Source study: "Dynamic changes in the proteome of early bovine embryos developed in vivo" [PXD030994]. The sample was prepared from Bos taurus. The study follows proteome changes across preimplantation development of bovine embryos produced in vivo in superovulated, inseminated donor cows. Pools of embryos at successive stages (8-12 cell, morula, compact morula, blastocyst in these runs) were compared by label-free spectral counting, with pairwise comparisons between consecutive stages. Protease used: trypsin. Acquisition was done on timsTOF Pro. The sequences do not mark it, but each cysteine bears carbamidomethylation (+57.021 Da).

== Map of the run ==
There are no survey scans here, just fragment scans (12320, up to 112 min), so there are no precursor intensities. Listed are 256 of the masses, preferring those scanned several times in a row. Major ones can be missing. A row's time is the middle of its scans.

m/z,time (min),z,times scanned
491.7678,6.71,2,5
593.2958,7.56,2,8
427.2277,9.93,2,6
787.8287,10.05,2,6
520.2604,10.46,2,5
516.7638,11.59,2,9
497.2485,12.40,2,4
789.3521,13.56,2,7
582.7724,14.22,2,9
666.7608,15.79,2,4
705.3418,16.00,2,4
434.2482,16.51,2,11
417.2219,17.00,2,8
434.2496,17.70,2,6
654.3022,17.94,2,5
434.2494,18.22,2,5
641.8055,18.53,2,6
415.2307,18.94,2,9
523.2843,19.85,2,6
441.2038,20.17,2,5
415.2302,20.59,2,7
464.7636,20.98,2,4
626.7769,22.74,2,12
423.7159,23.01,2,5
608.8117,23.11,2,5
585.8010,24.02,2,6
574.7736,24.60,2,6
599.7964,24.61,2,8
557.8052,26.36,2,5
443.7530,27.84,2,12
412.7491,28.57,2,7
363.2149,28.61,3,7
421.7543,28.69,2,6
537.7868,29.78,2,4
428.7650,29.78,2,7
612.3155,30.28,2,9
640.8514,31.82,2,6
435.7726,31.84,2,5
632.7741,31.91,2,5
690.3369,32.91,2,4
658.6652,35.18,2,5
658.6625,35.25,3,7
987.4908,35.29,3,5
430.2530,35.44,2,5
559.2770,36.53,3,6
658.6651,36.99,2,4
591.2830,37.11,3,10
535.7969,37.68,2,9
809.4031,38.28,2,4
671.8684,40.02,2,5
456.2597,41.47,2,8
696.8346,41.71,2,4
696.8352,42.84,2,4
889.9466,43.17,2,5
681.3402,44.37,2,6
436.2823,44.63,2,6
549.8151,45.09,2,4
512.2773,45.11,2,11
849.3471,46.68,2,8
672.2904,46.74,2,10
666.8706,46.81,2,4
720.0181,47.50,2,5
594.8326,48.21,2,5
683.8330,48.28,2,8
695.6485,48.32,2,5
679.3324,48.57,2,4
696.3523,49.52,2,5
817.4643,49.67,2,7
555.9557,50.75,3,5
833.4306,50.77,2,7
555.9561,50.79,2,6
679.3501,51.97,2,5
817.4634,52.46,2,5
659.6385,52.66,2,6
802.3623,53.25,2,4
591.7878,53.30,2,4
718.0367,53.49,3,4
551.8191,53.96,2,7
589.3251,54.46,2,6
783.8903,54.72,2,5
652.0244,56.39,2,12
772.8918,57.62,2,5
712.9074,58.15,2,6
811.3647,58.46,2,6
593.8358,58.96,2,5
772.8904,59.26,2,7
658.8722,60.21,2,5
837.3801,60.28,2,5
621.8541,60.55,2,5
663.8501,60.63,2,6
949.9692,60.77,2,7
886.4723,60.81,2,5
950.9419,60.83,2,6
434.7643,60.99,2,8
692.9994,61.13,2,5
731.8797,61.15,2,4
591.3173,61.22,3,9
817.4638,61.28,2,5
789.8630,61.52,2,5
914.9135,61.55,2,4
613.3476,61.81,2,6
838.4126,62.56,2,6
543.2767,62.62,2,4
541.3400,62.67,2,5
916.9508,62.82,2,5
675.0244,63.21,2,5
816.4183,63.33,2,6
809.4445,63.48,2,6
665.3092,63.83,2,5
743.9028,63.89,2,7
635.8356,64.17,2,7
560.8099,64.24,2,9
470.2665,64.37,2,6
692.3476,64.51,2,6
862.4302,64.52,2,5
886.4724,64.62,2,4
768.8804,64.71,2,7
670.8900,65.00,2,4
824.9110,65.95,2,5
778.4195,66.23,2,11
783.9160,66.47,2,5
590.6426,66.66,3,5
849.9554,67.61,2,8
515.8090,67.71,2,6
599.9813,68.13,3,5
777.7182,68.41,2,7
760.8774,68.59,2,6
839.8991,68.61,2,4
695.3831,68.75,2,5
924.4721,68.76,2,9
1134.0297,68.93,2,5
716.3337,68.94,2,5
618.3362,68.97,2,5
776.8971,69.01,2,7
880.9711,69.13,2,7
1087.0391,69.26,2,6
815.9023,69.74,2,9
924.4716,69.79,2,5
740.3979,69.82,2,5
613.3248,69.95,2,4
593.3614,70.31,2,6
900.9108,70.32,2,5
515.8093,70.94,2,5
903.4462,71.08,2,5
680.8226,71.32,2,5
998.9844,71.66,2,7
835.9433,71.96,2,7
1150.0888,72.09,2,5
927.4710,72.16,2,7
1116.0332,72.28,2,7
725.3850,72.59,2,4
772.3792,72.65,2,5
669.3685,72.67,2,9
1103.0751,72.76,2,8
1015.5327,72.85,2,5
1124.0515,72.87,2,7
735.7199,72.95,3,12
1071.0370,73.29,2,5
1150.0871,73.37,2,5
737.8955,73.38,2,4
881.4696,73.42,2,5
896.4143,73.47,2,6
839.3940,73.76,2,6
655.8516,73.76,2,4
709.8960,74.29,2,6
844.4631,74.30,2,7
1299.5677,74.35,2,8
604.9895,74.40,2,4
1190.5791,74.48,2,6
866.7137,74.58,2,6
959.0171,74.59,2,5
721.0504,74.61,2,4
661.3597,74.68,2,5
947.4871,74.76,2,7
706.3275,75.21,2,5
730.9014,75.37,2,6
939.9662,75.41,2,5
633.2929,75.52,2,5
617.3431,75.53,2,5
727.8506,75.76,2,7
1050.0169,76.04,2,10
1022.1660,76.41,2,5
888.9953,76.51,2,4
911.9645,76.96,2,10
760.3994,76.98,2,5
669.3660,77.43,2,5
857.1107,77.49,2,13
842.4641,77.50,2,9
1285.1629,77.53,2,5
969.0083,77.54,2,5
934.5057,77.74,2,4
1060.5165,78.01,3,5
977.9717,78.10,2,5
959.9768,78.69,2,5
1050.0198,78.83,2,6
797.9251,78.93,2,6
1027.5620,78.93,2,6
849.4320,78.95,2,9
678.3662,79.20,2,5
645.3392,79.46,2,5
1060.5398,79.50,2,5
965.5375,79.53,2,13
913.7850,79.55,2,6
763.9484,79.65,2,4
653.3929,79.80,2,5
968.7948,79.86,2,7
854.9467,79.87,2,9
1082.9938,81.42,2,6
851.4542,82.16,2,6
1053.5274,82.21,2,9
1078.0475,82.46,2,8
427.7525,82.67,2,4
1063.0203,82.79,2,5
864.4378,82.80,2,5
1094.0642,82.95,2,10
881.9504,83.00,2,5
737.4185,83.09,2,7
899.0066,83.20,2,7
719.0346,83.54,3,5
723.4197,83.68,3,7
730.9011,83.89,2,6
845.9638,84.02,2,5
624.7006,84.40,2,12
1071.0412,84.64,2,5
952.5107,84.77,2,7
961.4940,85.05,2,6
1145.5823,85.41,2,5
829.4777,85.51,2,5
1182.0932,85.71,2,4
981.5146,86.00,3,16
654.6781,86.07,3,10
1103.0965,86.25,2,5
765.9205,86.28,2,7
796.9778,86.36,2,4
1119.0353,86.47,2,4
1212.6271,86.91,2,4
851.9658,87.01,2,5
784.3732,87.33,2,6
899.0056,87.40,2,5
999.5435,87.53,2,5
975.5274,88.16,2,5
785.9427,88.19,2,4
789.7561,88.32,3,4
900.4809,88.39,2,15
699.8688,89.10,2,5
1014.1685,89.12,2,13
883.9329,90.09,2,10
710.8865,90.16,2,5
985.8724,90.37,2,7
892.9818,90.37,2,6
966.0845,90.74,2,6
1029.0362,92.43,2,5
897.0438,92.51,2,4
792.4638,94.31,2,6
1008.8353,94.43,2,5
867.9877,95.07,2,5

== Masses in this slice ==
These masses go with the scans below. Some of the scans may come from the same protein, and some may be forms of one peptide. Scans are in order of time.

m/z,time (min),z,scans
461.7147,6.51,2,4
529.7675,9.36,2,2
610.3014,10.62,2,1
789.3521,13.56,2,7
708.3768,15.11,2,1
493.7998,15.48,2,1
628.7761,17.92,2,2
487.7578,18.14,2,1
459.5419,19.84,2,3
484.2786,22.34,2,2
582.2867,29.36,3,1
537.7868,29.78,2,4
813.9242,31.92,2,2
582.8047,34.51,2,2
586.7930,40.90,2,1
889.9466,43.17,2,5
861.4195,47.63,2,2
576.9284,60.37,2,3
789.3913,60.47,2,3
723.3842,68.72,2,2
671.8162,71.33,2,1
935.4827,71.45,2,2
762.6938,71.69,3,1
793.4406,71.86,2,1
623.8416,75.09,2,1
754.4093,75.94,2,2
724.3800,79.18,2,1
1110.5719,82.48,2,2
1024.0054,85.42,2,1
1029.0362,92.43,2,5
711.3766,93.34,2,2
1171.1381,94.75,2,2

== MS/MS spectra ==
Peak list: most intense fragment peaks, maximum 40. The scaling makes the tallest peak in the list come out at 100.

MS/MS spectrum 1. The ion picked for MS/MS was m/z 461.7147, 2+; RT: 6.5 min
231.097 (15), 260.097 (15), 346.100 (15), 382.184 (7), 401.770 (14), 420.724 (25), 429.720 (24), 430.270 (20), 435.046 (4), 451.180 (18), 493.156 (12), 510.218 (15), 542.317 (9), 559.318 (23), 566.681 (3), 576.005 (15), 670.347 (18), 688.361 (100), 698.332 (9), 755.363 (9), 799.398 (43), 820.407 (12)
Proposed peptide: SM[Oxidation]EEVVGR [highly likely]
Peak assignments:
346.100 b3-H2O
429.720 parent-CH4SO^2
430.270 y4
493.156 b4
559.318 y5
670.347 y6-H2O
688.361 y6

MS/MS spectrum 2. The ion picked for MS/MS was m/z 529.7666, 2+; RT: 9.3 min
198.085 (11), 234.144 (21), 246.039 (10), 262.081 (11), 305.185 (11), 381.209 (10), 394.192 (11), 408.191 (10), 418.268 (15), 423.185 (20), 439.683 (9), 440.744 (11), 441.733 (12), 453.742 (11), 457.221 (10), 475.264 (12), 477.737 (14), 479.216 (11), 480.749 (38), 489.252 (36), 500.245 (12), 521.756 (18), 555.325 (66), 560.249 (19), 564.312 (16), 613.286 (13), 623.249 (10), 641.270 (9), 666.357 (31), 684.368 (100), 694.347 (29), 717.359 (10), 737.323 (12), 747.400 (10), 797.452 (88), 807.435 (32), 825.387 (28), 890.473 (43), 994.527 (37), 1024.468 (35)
Proposed peptide: NM[Oxidation]LEHLASK [almost certain]
Peak assignments:
198.085 b2-CH4SO
234.144 y2
262.081 b2
305.185 y3
418.268 y4
555.325 y5
623.249 b5-H2O
641.270 b5
666.357 y6-H2O
684.368 y6
737.323 b6-NH3
797.452 y7
825.387 b7

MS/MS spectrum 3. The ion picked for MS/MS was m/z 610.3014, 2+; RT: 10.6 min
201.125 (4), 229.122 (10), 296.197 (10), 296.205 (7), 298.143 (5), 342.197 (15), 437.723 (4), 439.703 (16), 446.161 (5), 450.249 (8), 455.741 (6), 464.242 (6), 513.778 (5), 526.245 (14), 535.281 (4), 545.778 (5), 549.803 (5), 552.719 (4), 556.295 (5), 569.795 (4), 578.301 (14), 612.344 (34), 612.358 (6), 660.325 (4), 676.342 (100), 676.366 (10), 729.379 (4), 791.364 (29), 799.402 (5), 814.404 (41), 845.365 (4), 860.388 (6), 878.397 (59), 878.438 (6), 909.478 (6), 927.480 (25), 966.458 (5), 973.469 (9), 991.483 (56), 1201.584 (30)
Proposed peptide: EVLSDPEM[Oxidation]RK [almost certain]
Peak assignments:
201.125 a2
342.197 b3
439.703 y7^2
450.249 y3
513.778 y9-CH4SO^2
526.245 b5-H2O
545.778 y9^2
578.301 parent-CH4SO^2
612.344 y5-CH4SO
676.342 y5
791.364 y6
814.404 y7-CH4SO
860.388 y7-H2O
878.397 y7
927.480 y8-CH4SO
973.469 y8-H2O
991.483 y8

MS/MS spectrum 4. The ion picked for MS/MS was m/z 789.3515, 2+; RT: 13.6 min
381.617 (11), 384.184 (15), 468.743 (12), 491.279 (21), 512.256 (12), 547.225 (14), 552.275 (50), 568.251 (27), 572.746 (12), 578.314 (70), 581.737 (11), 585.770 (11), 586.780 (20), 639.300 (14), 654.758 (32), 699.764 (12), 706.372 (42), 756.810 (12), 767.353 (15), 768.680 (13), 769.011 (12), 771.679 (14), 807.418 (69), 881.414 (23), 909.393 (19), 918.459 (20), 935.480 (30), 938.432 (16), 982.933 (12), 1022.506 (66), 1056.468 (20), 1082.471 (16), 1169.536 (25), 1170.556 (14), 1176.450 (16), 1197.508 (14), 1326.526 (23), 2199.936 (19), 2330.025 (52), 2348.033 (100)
Proposed peptide: no reliable match

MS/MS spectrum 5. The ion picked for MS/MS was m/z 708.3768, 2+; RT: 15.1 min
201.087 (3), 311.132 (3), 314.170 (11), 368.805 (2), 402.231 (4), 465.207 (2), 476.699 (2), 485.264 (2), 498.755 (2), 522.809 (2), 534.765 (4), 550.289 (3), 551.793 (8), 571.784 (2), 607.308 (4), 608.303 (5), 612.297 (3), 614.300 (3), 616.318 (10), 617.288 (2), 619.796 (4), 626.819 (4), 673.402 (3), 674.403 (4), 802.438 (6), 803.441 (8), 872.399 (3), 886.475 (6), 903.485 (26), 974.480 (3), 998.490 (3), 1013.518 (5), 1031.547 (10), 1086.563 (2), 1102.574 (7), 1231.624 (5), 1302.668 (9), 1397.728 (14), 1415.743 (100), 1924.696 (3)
Proposed peptide: LAEAQTEELRQK [almost certain]
Peak assignments:
314.170 b3
551.793 y9^2
607.308 y10-H2O^2
616.318 y10^2
626.819 b11-NH3^2
673.402 y5
802.438 y6
872.399 b8
886.475 y7-NH3
903.485 y7
1013.518 y8-H2O
1031.547 y8
1102.574 y9
1231.624 y10
1302.668 y11
1415.743 parent

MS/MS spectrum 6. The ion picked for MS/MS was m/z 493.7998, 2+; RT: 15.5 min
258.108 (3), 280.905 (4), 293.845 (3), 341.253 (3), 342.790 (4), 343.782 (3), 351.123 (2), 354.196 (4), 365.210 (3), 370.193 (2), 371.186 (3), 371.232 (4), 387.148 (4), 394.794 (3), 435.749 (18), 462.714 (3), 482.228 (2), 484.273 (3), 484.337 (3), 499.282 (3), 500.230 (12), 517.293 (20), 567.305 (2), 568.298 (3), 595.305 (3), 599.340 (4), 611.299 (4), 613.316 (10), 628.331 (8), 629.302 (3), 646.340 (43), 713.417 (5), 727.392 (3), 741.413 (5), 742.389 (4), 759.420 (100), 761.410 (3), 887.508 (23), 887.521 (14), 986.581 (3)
Proposed peptide: VKLEEQLK [highly likely]
Peak assignments:
258.108 EQ internal
341.253 b3
371.232 y3-NH3
387.148 EEQ internal
435.749 y7-NH3^2
499.282 y4-H2O
500.230 LEEQ internal
517.293 y4
599.340 b5
628.331 y5-H2O
629.302 y5-NH3
646.340 y5
727.392 b6
741.413 y6-H2O
742.389 y6-NH3
759.420 y6
887.521 y7
986.581 parent

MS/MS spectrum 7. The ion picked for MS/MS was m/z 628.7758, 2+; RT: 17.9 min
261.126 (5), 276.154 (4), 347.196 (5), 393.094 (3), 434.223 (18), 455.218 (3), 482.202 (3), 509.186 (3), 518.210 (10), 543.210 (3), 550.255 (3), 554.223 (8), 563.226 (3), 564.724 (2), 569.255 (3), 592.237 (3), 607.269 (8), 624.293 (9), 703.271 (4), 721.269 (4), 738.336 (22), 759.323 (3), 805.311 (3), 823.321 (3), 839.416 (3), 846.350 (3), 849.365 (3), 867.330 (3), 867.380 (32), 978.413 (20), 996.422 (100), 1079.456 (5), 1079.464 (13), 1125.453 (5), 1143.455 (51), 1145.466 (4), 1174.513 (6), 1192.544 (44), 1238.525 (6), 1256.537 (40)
Proposed peptide: IM[Oxidation]AQM[Oxidation]SEMQR [more likely than not]
Peak assignments:
261.126 b2
434.223 y3
563.226 y9-H2O^2
607.269 b5
805.311 b7-H2O
823.321 b7
978.413 y8-H2O
996.422 y8
1079.456 y9-CH4SO
1125.453 y9-H2O
1143.455 y9
1256.537 parent

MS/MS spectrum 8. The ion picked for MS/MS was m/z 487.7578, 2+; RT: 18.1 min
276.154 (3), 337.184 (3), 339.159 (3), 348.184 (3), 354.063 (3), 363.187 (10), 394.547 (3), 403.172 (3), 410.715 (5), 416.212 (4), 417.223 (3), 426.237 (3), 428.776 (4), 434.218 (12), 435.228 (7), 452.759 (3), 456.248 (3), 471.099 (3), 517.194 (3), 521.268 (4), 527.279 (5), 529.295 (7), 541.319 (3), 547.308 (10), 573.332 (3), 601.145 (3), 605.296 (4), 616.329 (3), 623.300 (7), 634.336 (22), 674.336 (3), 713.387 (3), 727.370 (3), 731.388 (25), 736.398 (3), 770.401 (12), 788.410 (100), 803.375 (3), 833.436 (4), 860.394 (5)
Proposed peptide: SVGPSLATDK [almost certain]
Peak assignments:
363.187 y3
416.212 y4-H2O
434.218 y4
529.295 y5-H2O
547.308 y5
616.329 y6-H2O
634.336 y6
713.387 b8
731.388 y7
770.401 y8-H2O
788.410 y8

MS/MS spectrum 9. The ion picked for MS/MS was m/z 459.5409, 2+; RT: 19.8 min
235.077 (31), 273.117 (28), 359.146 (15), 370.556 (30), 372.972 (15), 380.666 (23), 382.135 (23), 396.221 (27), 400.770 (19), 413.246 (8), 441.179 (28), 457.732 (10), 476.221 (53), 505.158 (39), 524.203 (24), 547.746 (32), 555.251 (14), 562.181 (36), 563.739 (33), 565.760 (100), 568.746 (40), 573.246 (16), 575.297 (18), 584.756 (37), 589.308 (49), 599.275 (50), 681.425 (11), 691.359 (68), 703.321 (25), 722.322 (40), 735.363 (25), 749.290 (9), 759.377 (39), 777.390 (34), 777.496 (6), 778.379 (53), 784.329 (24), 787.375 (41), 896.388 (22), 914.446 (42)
Proposed peptide: not identified

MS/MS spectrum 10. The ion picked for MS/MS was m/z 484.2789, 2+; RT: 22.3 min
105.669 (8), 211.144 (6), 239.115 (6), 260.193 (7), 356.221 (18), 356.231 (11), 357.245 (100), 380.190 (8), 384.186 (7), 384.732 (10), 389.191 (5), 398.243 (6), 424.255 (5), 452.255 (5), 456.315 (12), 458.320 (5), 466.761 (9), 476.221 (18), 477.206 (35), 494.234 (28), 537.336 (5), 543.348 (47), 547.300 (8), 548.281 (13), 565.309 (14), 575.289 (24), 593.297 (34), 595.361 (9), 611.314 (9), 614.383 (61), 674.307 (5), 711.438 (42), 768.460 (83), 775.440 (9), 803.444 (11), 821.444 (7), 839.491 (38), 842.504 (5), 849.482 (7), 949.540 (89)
Proposed peptide: QAGPASVPLK [almost certain]
Peak assignments:
211.144 PL internal
239.115 b3-H2O
260.193 y2
356.221 y7^2
357.245 y3
384.732 y8^2
456.315 y4
494.234 b6-H2O
543.348 y5
593.297 b7-H2O
611.314 b7
614.383 y6
711.438 y7
768.460 y8
803.444 b9-H2O
821.444 b9
839.491 y9

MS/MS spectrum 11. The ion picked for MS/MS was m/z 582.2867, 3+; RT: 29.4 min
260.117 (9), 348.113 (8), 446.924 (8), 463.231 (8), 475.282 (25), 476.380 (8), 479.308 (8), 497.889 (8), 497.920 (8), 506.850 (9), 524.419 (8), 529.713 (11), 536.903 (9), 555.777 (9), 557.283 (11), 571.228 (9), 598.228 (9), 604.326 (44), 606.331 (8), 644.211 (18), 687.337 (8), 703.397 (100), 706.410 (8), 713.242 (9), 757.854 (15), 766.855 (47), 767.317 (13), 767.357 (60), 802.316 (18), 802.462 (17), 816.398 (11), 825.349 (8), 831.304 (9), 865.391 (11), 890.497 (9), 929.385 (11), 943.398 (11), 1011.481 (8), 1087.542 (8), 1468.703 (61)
Proposed peptide: LVPHM[Oxidation]DM[Oxidation]SVVETQVK [highly likely]
Peak assignments:
475.282 y4
604.326 y5
644.211 PHM[Oxidation]DM[Oxidation] internal
703.397 y6
757.854 y13-H2O^2
766.855 y13^2
767.357 y13^2 M+1
802.462 y7
816.398 y14^2
943.398 b8
1468.703 y13-CH4SO

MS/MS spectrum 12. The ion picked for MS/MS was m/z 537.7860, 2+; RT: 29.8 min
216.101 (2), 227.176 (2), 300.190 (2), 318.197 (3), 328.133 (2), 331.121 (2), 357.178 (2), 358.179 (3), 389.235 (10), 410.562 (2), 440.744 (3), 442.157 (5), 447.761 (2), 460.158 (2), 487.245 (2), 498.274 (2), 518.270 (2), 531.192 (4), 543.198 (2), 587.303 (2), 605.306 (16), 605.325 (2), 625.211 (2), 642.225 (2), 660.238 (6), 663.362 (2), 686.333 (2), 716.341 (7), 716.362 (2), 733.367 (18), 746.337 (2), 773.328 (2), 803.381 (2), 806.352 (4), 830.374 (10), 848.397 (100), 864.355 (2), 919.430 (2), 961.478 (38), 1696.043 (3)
Proposed peptide: LINETDKEL [almost certain]
Peak assignments:
227.176 b2
389.235 y3
487.245 y4-NH3
587.303 y5-H2O
605.306 y5
686.333 b6
716.341 y6-H2O
830.374 y7-H2O
848.397 y7
961.478 y8

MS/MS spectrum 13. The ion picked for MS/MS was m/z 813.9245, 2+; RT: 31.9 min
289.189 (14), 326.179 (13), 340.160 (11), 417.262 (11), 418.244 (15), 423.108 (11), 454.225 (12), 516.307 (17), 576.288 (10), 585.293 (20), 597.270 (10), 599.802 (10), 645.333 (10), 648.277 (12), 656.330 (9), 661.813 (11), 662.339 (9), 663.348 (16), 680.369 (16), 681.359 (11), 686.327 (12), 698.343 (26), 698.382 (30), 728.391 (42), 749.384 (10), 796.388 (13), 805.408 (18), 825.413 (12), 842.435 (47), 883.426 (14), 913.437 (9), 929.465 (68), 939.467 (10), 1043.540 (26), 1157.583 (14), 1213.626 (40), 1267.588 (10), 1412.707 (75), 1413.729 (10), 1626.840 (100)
Proposed peptide: TIAQGNLSNPDVQAAK [almost certain]
Peak assignments:
289.189 y3
454.225 b5-NH3
585.293 b6
662.339 y13-H2O^2
680.369 b7-H2O
681.359 b7-NH3
698.343 y14-NH3^2
698.382 b7
728.391 y7
805.408 parent-NH3^2
825.413 y8-NH3
842.435 y8
929.465 y9
1412.707 y14
1626.840 parent

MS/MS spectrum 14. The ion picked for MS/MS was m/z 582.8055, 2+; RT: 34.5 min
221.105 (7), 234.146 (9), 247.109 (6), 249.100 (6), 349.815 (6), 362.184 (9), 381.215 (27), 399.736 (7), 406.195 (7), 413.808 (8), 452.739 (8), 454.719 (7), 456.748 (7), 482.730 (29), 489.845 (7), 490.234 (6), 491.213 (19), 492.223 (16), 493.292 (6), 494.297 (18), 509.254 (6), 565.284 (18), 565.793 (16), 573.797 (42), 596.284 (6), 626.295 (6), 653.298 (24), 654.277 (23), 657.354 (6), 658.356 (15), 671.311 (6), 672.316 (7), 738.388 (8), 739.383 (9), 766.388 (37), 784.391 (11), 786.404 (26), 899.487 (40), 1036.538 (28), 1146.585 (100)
Proposed peptide: QHLEYIFSK [almost certain]
Peak assignments:
234.146 y2
249.100 b2-NH3
362.184 b3-NH3
381.215 y3
406.195 LEY internal
490.234 b4-H2O
494.297 y4
573.797 parent-H2O^2
653.298 b5-H2O
654.277 b5-NH3
657.354 y5
671.311 b5
766.388 b6-H2O
784.391 b6
786.404 y6
899.487 y7
1036.538 y8

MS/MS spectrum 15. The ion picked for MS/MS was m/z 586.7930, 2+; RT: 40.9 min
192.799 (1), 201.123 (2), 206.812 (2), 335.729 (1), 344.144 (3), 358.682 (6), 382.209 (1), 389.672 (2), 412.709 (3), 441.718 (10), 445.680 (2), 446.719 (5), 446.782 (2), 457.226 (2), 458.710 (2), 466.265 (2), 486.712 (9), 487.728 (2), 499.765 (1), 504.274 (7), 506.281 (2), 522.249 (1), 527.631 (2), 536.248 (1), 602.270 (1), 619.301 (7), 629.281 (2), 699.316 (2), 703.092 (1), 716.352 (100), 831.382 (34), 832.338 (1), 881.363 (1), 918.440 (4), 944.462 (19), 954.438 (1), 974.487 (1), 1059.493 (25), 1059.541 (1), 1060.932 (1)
Proposed peptide: IDIDPDETVR [almost certain]
Peak assignments:
201.123 a2
344.144 DID internal
358.682 y6^2
457.226 b4
504.274 y4
602.270 y5-NH3
619.301 y5
716.352 y6
831.382 y7
944.462 y8
1059.493 y9

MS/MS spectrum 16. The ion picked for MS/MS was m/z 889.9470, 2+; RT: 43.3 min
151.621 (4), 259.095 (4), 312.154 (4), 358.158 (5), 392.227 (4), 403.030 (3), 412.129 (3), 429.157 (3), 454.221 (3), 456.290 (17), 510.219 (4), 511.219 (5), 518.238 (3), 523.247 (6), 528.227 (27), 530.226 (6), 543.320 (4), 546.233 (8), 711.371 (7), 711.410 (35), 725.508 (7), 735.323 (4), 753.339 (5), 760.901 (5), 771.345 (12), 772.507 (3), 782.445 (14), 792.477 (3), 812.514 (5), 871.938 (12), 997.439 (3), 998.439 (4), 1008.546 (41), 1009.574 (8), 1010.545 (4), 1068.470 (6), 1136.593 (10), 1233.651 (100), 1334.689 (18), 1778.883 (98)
Proposed peptide: EEVSTPQPEAPASPALR [almost certain]
Peak assignments:
259.095 b2
358.158 b3
456.290 y4
518.238 a5
523.247 PQPEA internal
528.227 b5-H2O
543.320 y5
546.233 b5
711.371 y14^2
711.410 y7
753.339 b7-H2O
760.901 y15^2
771.345 b7
782.445 y8
997.439 b9
1008.546 y10
1068.470 b10
1136.593 y11
1233.651 y12
1334.689 y13
1778.883 parent

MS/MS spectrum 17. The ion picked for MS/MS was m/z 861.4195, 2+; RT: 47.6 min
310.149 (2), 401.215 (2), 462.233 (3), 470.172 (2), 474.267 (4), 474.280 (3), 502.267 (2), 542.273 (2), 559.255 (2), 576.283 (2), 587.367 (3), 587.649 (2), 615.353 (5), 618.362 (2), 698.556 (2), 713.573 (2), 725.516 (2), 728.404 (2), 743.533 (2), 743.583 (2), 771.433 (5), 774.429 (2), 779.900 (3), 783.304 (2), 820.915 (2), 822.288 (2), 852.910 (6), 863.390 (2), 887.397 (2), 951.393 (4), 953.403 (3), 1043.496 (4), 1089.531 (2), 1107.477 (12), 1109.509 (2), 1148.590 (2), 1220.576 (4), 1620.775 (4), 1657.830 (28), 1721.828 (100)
Proposed peptide: TPVGFIGVGNM[Oxidation]GNPM[Oxidation]AK [highly likely]
Peak assignments:
401.215 PVGF internal
462.233 y4
474.267 a5
502.267 b5
559.255 y5-NH3
576.283 y5
615.353 b6
771.433 b8
852.910 parent-NH3^2
887.397 y9-CH4SO
951.393 y9
1089.531 b11
1107.477 y11
1220.576 y12
1620.775 y16
1721.828 parent

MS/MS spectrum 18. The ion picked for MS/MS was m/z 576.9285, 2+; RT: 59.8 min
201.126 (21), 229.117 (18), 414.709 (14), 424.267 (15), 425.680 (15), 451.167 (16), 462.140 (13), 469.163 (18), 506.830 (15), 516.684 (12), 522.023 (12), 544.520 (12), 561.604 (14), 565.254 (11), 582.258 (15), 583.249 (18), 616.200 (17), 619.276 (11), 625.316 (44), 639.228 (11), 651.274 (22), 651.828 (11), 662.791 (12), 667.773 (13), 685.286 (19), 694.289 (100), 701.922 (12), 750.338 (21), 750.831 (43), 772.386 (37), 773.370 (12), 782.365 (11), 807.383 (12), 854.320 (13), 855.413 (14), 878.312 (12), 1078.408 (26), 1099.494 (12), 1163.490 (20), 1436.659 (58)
Proposed peptide: none found

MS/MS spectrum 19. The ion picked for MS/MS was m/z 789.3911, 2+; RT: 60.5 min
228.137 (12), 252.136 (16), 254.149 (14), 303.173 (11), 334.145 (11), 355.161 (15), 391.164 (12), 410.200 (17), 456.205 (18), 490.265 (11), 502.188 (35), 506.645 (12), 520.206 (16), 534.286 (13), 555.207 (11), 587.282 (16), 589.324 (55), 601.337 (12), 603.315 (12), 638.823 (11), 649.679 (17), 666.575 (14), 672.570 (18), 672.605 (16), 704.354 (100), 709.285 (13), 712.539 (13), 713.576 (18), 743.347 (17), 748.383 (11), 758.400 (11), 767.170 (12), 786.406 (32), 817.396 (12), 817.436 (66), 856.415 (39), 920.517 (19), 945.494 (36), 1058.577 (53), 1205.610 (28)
Proposed peptide: EGSVM[Oxidation]LQIDVDTVR [almost certain]
Peak assignments:
355.161 b4-H2O
391.164 GSVM[Oxidation] internal
456.205 b5-CH4SO
490.265 y4
502.188 b5-H2O
520.206 b5
589.324 y5
603.315 y10^2
704.354 y6
817.436 y7
856.415 b8-H2O
945.494 y8
1058.577 y9
1205.610 y10

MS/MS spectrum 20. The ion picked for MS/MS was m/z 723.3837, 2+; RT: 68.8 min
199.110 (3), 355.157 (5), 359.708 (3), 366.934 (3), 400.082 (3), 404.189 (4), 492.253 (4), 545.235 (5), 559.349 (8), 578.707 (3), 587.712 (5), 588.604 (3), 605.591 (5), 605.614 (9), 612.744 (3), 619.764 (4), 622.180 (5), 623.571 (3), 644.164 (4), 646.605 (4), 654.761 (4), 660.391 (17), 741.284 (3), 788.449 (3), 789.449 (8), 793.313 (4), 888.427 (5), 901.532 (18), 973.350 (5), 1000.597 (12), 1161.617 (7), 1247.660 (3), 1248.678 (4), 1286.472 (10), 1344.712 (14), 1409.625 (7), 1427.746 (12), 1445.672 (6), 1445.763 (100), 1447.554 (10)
Proposed peptide: TPSCVLQTLGLEK [almost certain]
Peak assignments:
199.110 b2
545.235 b5
559.349 y5
660.391 y6
788.449 y7
901.532 y8
1000.597 y9
1247.660 y11
1344.712 y12
1445.763 parent

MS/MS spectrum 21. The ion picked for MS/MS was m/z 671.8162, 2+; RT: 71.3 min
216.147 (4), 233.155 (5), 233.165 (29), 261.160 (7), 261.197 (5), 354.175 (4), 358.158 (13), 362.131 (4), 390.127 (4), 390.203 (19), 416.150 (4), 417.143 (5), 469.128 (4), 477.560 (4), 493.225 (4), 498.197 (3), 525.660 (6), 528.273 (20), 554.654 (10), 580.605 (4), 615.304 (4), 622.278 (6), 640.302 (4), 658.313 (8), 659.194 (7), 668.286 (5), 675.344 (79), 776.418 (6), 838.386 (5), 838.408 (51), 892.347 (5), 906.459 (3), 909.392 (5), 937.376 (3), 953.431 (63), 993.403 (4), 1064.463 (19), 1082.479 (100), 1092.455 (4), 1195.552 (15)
Proposed peptide: FLEDYFD[Dehydrated]GNLK [highly likely]
Peak assignments:
233.165 a2
261.160 b2
358.158 LED internal
390.203 b3
528.273 y5
658.313 y6-NH3
668.286 b5
675.344 y6
838.408 y7
953.431 y8
1064.463 y9-H2O
1082.479 y9
1195.552 y10

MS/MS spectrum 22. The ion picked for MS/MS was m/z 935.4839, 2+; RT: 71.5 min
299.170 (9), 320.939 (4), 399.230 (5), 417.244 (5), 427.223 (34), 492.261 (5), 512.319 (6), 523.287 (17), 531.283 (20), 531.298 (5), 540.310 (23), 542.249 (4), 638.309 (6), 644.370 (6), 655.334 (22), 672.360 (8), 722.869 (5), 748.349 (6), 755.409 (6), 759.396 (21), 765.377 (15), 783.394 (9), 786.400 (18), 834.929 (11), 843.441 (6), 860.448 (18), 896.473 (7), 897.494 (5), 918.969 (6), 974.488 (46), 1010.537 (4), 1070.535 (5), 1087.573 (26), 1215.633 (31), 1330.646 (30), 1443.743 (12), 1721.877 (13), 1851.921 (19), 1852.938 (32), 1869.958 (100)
Proposed peptide: ANLQIDQLNTDLNLER [almost certain]
Peak assignments:
299.170 b3
399.230 y3-H2O
417.244 y3
427.223 b4
512.319 a5
523.287 b5-NH3
531.283 y4
540.310 b5
638.309 b6-NH3
644.370 y5
655.334 b6
759.396 y6
765.377 b7-H2O
783.394 b7
786.400 y13^2
860.448 y7
896.473 b8
974.488 y8
1010.537 b9
1070.535 y9-NH3
1087.573 y9
1215.633 y10
1330.646 y11
1443.743 y12
1869.958 parent

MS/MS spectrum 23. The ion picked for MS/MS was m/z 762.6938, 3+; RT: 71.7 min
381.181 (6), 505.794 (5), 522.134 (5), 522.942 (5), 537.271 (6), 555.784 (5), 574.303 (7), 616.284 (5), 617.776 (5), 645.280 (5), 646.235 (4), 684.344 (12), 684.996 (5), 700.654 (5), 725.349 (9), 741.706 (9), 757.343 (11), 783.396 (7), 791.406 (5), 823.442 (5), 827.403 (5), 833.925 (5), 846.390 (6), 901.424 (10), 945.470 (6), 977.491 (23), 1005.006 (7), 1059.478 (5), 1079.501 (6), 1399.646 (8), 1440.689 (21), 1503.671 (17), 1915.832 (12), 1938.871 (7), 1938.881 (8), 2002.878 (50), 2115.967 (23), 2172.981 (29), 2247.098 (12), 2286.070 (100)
Proposed peptide: LGLSDM[Oxidation]NVYDHELVFGVSM[Oxidation]K [almost certain]
Peak assignments:
381.181 y3
537.271 y5
684.344 y6
783.396 y7
827.403 y14^2
846.390 b8
945.470 b9-CH4SO
1440.689 y12
1503.671 b13
1915.832 y16
1938.881 y17-CH4SO
2002.878 y17
2115.967 y18
2172.981 y19
2286.070 parent

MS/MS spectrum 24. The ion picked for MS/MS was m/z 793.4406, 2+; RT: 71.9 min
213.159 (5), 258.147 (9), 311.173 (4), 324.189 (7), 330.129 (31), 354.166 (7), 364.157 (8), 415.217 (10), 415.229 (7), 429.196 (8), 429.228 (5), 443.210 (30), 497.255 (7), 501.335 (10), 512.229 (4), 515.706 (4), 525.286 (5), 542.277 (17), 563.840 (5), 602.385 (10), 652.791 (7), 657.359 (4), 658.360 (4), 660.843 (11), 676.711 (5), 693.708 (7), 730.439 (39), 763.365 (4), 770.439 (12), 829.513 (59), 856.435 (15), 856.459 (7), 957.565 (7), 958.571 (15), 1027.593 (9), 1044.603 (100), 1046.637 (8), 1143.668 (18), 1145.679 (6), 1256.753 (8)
Proposed peptide: AEELVSQVQTLIQK [almost certain]
Peak assignments:
213.159 LV internal
258.147 y2-NH3
330.129 b3
415.217 a4
443.210 b4
501.335 y4
542.277 b5
602.385 y5
730.439 y6
829.513 y7
856.435 b8
957.565 y8
1044.603 y9
1143.668 y10
1256.753 y11

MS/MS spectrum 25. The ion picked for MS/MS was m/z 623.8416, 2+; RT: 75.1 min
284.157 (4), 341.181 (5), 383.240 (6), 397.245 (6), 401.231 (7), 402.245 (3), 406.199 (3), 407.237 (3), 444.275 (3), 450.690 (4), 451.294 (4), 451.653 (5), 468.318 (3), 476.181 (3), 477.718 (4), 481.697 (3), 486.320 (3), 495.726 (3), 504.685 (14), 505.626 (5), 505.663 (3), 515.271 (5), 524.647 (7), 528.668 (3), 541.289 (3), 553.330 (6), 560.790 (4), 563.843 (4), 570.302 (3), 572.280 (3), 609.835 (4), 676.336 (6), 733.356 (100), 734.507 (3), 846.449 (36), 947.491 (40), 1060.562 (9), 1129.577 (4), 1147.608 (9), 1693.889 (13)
Proposed peptide: VSLTLGSIWDR [almost certain]
Peak assignments:
401.231 b4
553.330 b6-H2O
572.280 y4-NH3
676.336 y5
733.356 y6
846.449 y7
947.491 y8
1060.562 y9
1129.577 y10-H2O
1147.608 y10

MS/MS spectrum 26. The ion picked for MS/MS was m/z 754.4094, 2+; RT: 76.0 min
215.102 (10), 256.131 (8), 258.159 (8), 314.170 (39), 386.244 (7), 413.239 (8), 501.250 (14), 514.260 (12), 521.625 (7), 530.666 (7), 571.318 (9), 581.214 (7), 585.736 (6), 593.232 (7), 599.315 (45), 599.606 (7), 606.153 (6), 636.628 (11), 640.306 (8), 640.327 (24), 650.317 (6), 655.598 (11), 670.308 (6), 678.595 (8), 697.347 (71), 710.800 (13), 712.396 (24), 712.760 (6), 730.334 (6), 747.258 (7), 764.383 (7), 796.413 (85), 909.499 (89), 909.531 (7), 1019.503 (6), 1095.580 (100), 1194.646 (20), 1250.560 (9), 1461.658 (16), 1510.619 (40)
Proposed peptide: VDVVWIVGGSSVYK [almost certain]
Peak assignments:
215.102 b2
314.170 b3
413.239 b4
571.318 a5
599.315 b5
640.327 y6
697.347 y7
712.396 b6
796.413 y8
909.499 y9
1095.580 y10
1194.646 y11

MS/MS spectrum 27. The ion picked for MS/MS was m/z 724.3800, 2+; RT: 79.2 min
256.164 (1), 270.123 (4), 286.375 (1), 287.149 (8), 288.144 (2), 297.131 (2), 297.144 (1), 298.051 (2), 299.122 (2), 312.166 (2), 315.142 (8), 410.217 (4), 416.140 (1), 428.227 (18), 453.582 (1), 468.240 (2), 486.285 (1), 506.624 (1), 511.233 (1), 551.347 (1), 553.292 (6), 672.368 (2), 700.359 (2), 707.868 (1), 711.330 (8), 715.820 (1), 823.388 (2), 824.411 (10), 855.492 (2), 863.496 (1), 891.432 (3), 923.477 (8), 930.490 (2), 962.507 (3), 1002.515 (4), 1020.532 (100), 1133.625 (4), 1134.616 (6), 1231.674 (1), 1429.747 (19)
Proposed peptide: QWIPVLQDFSSK [almost certain]
Peak assignments:
287.149 a2
297.131 b2-H2O
315.142 b2
410.217 b3-H2O
428.227 b3
468.240 y4
553.292 PVLQD internal
700.359 PVLQDF internal
711.330 y6
824.411 y7
923.477 y8
962.507 b8-H2O
1002.515 y9-H2O
1020.532 y9
1133.625 y10

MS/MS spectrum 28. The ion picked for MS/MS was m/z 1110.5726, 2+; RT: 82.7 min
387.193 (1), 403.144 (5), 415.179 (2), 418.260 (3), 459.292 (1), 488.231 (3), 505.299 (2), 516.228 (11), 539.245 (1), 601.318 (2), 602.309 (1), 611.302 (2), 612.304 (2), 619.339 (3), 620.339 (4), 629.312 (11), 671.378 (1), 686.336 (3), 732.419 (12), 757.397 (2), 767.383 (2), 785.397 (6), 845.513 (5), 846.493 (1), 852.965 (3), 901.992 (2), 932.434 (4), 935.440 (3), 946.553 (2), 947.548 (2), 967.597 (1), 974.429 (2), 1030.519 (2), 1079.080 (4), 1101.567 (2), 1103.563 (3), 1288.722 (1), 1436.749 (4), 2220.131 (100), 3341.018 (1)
Proposed peptide: GTDELLGVM[Oxidation]DQVTIINSTLGK [almost certain]
Peak assignments:
403.144 b4
418.260 y4
488.231 a5
505.299 y5
516.228 b5
601.318 a6
602.309 y6-NH3
611.302 b6-H2O
619.339 y6
629.312 b6
686.336 b7
732.419 y7
767.383 b8-H2O
785.397 b8
845.513 y8
852.965 y16^2
932.434 b9
946.553 y9
947.548 y9 M+1
1101.567 parent-H2O^2
1288.722 y12
2220.131 parent

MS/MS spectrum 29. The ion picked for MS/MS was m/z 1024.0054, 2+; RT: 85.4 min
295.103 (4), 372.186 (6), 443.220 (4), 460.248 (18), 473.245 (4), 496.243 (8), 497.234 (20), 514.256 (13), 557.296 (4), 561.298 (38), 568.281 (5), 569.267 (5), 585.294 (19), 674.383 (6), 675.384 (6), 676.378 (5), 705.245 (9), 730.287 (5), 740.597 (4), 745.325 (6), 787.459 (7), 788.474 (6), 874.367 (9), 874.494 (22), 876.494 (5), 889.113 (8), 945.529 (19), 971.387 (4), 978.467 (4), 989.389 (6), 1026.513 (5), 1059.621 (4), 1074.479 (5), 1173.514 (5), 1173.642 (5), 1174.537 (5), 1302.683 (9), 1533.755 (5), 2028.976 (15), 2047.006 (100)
Proposed peptide: GNLSAAACEDLASLLTSTPR [almost certain]
Peak assignments:
372.186 b4
443.220 b5
460.248 y4
496.243 b6-H2O
497.234 b6-NH3
514.256 b6
561.298 y5
585.294 b7
674.383 y6
745.325 b8
787.459 y7
874.367 b9
874.494 y8
945.529 y9
971.387 b10-H2O
989.389 b10
1173.514 b12
1173.642 y11
1302.683 y12
1533.755 y14
2047.006 parent

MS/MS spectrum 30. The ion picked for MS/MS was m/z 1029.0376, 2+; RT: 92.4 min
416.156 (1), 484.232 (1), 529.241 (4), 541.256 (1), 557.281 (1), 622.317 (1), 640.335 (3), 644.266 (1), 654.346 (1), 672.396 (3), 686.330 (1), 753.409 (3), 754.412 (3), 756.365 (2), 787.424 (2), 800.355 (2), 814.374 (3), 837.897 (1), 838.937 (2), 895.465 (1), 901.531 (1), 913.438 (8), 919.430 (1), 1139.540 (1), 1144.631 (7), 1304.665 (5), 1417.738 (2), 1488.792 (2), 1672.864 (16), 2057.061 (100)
Proposed peptide: LGVDPSALCPFLDGNILQK [highly likely]
Peak assignments:
529.241 PSALC internal
622.317 b7-H2O
640.335 b7
672.396 y6
753.409 b8
787.424 y7
913.438 b9
1139.540 b11-H2O
1144.631 y10
1304.665 y11
1417.738 y12
1488.792 y13
1672.864 y15
2057.061 parent

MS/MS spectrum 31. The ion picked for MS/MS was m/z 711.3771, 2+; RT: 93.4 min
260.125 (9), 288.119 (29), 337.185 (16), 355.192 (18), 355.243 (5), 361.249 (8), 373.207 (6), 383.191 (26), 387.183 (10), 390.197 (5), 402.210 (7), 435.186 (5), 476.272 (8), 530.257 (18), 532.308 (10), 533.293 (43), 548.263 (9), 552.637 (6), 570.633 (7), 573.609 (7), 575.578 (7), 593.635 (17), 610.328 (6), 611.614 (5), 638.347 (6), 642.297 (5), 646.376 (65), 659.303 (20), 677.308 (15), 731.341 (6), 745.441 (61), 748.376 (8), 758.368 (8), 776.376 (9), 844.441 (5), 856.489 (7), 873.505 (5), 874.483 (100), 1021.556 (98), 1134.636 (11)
Proposed peptide: EGTLFEVLGN[Deamidated]LTK [almost certain]
Peak assignments:
260.125 a3
288.119 b3
361.249 y3
383.191 b4-H2O
476.272 y4
530.257 b5-H2O
533.293 y5
548.263 b5
638.347 y12-NH3^2
646.376 y6
659.303 b6-H2O
677.308 b6
745.441 y7
758.368 b7-H2O
776.376 b7
856.489 y8-H2O
874.483 y8
1021.556 y9
1134.636 y10

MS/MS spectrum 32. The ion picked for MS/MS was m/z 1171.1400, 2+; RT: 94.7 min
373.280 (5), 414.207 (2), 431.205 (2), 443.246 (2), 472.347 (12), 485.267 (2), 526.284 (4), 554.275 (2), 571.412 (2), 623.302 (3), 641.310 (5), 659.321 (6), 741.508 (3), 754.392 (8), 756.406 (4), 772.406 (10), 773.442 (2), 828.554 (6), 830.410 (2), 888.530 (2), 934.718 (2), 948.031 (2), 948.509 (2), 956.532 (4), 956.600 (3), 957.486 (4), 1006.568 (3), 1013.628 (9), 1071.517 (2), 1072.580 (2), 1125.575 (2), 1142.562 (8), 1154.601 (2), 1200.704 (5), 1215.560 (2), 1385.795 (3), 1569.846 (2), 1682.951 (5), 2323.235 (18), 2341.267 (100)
Proposed peptide: SLETLDLGQNAWGQSGIVVLLK [almost certain]
Peak assignments:
373.280 y3
431.205 b4
443.246 TLDL internal
472.347 y4
526.284 b5-H2O
571.412 y5
641.310 b6-H2O
659.321 b6
741.508 y7
754.392 b7-H2O
772.406 b7
828.554 y8
956.600 y9
957.486 b9
1006.568 y19^2
1013.628 y10
1071.517 b10
1142.562 b11
1569.846 y15
1682.951 y16
2341.267 parent

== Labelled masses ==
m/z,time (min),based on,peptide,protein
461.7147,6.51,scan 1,SM[Oxidation]EEVVGR,ALDH2
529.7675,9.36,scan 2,NM[Oxidation]LEHLASK,GANAB
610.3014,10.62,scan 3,EVLSDPEM[Oxidation]RK,DNAJC3
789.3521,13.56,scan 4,no label,-
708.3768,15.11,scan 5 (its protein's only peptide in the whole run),LAEAQTEELRQK,DIABLO (rests on one peptide)
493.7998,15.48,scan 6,VKLEEQLK,GRPEL1
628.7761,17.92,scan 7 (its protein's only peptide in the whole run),IM[Oxidation]AQM[Oxidation]SEMQR (uncertain),"UBR2, if the peptide is right (rests on one peptide)"
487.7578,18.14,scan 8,SVGPSLATDK,TMX1
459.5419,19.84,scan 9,no label,-
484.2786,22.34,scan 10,QAGPASVPLK,PDIA3
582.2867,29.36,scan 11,LVPHM[Oxidation]DM[Oxidation]SVVETQVK,CNDP1
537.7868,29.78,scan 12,LINETDKEL,DNAH10
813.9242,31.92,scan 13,TIAQGNLSNPDVQAAK,UQCRC2
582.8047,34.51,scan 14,QHLEYIFSK,CNDP1
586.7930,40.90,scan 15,IDIDPDETVR,RAD23B
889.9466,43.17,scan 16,EEVSTPQPEAPASPALR,ACCSL
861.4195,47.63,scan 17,TPVGFIGVGNM[Oxidation]GNPM[Oxidation]AK,HIBADH
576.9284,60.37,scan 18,no label,-
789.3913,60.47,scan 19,EGSVM[Oxidation]LQIDVDTVR,SELENBP1
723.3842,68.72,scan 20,TPSCVLQTLGLEK,NLRP13
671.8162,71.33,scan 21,FLEDYFD[Dehydrated]GNLK,PDIA3
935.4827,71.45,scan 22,ANLQIDQLNTDLNLER,MYH9
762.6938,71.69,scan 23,LGLSDM[Oxidation]NVYDHELVFGVSM[Oxidation]K,BLMH
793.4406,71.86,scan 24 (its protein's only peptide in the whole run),AEELVSQVQTLIQK,PLB1 (rests on one peptide)
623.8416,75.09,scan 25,VSLTLGSIWDR,GANAB
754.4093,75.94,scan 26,VDVVWIVGGSSVYK,DHFR
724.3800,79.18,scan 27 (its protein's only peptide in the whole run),QWIPVLQDFSSK,ITFG1 (rests on one peptide)
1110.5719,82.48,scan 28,GTDELLGVM[Oxidation]DQVTIINSTLGK,GCAT
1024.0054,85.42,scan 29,GNLSAAACEDLASLLTSTPR,NLRP13
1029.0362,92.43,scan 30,LGVDPSALCPFLDGNILQK,NACHT domain-containing protein (G3N2C1)
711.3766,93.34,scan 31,EGTLFEVLGN[Deamidated]LTK,KHDC3L
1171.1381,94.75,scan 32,SLETLDLGQNAWGQSGIVVLLK,NACHT domain-containing protein (G3N2C1)

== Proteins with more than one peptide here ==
- Scans 2 and 25: 2 peptides of Neutral alpha-glucosidase AB (GANAB, F1N6Y1). These scans cover residues 192-202 and 473-481 of its 966 residues.
- Scans 10 and 21: 2 peptides of Protein disulfide-isomerase A3 (PDIA3, P38657). These scans cover residues 131-140 and 352-362 of its 505 residues.
- Scans 11 and 14: 2 peptides of Carnosine dipeptidase 1 (CNDP1, F1MWP9). These scans cover residues 377-400 of its 510 residues.
- Scans 20 and 29: 2 peptides of NLR family pyrin domain containing 13 (NLRP13, G3MYV6). These scans cover residues 825-844 and 983-995 of its 1089 residues.
- Scans 30 and 32: 2 peptides of NACHT domain-containing protein (LOC100301263, G3N2C1). These scans cover residues 345-363 and 860-881 of its 937 residues.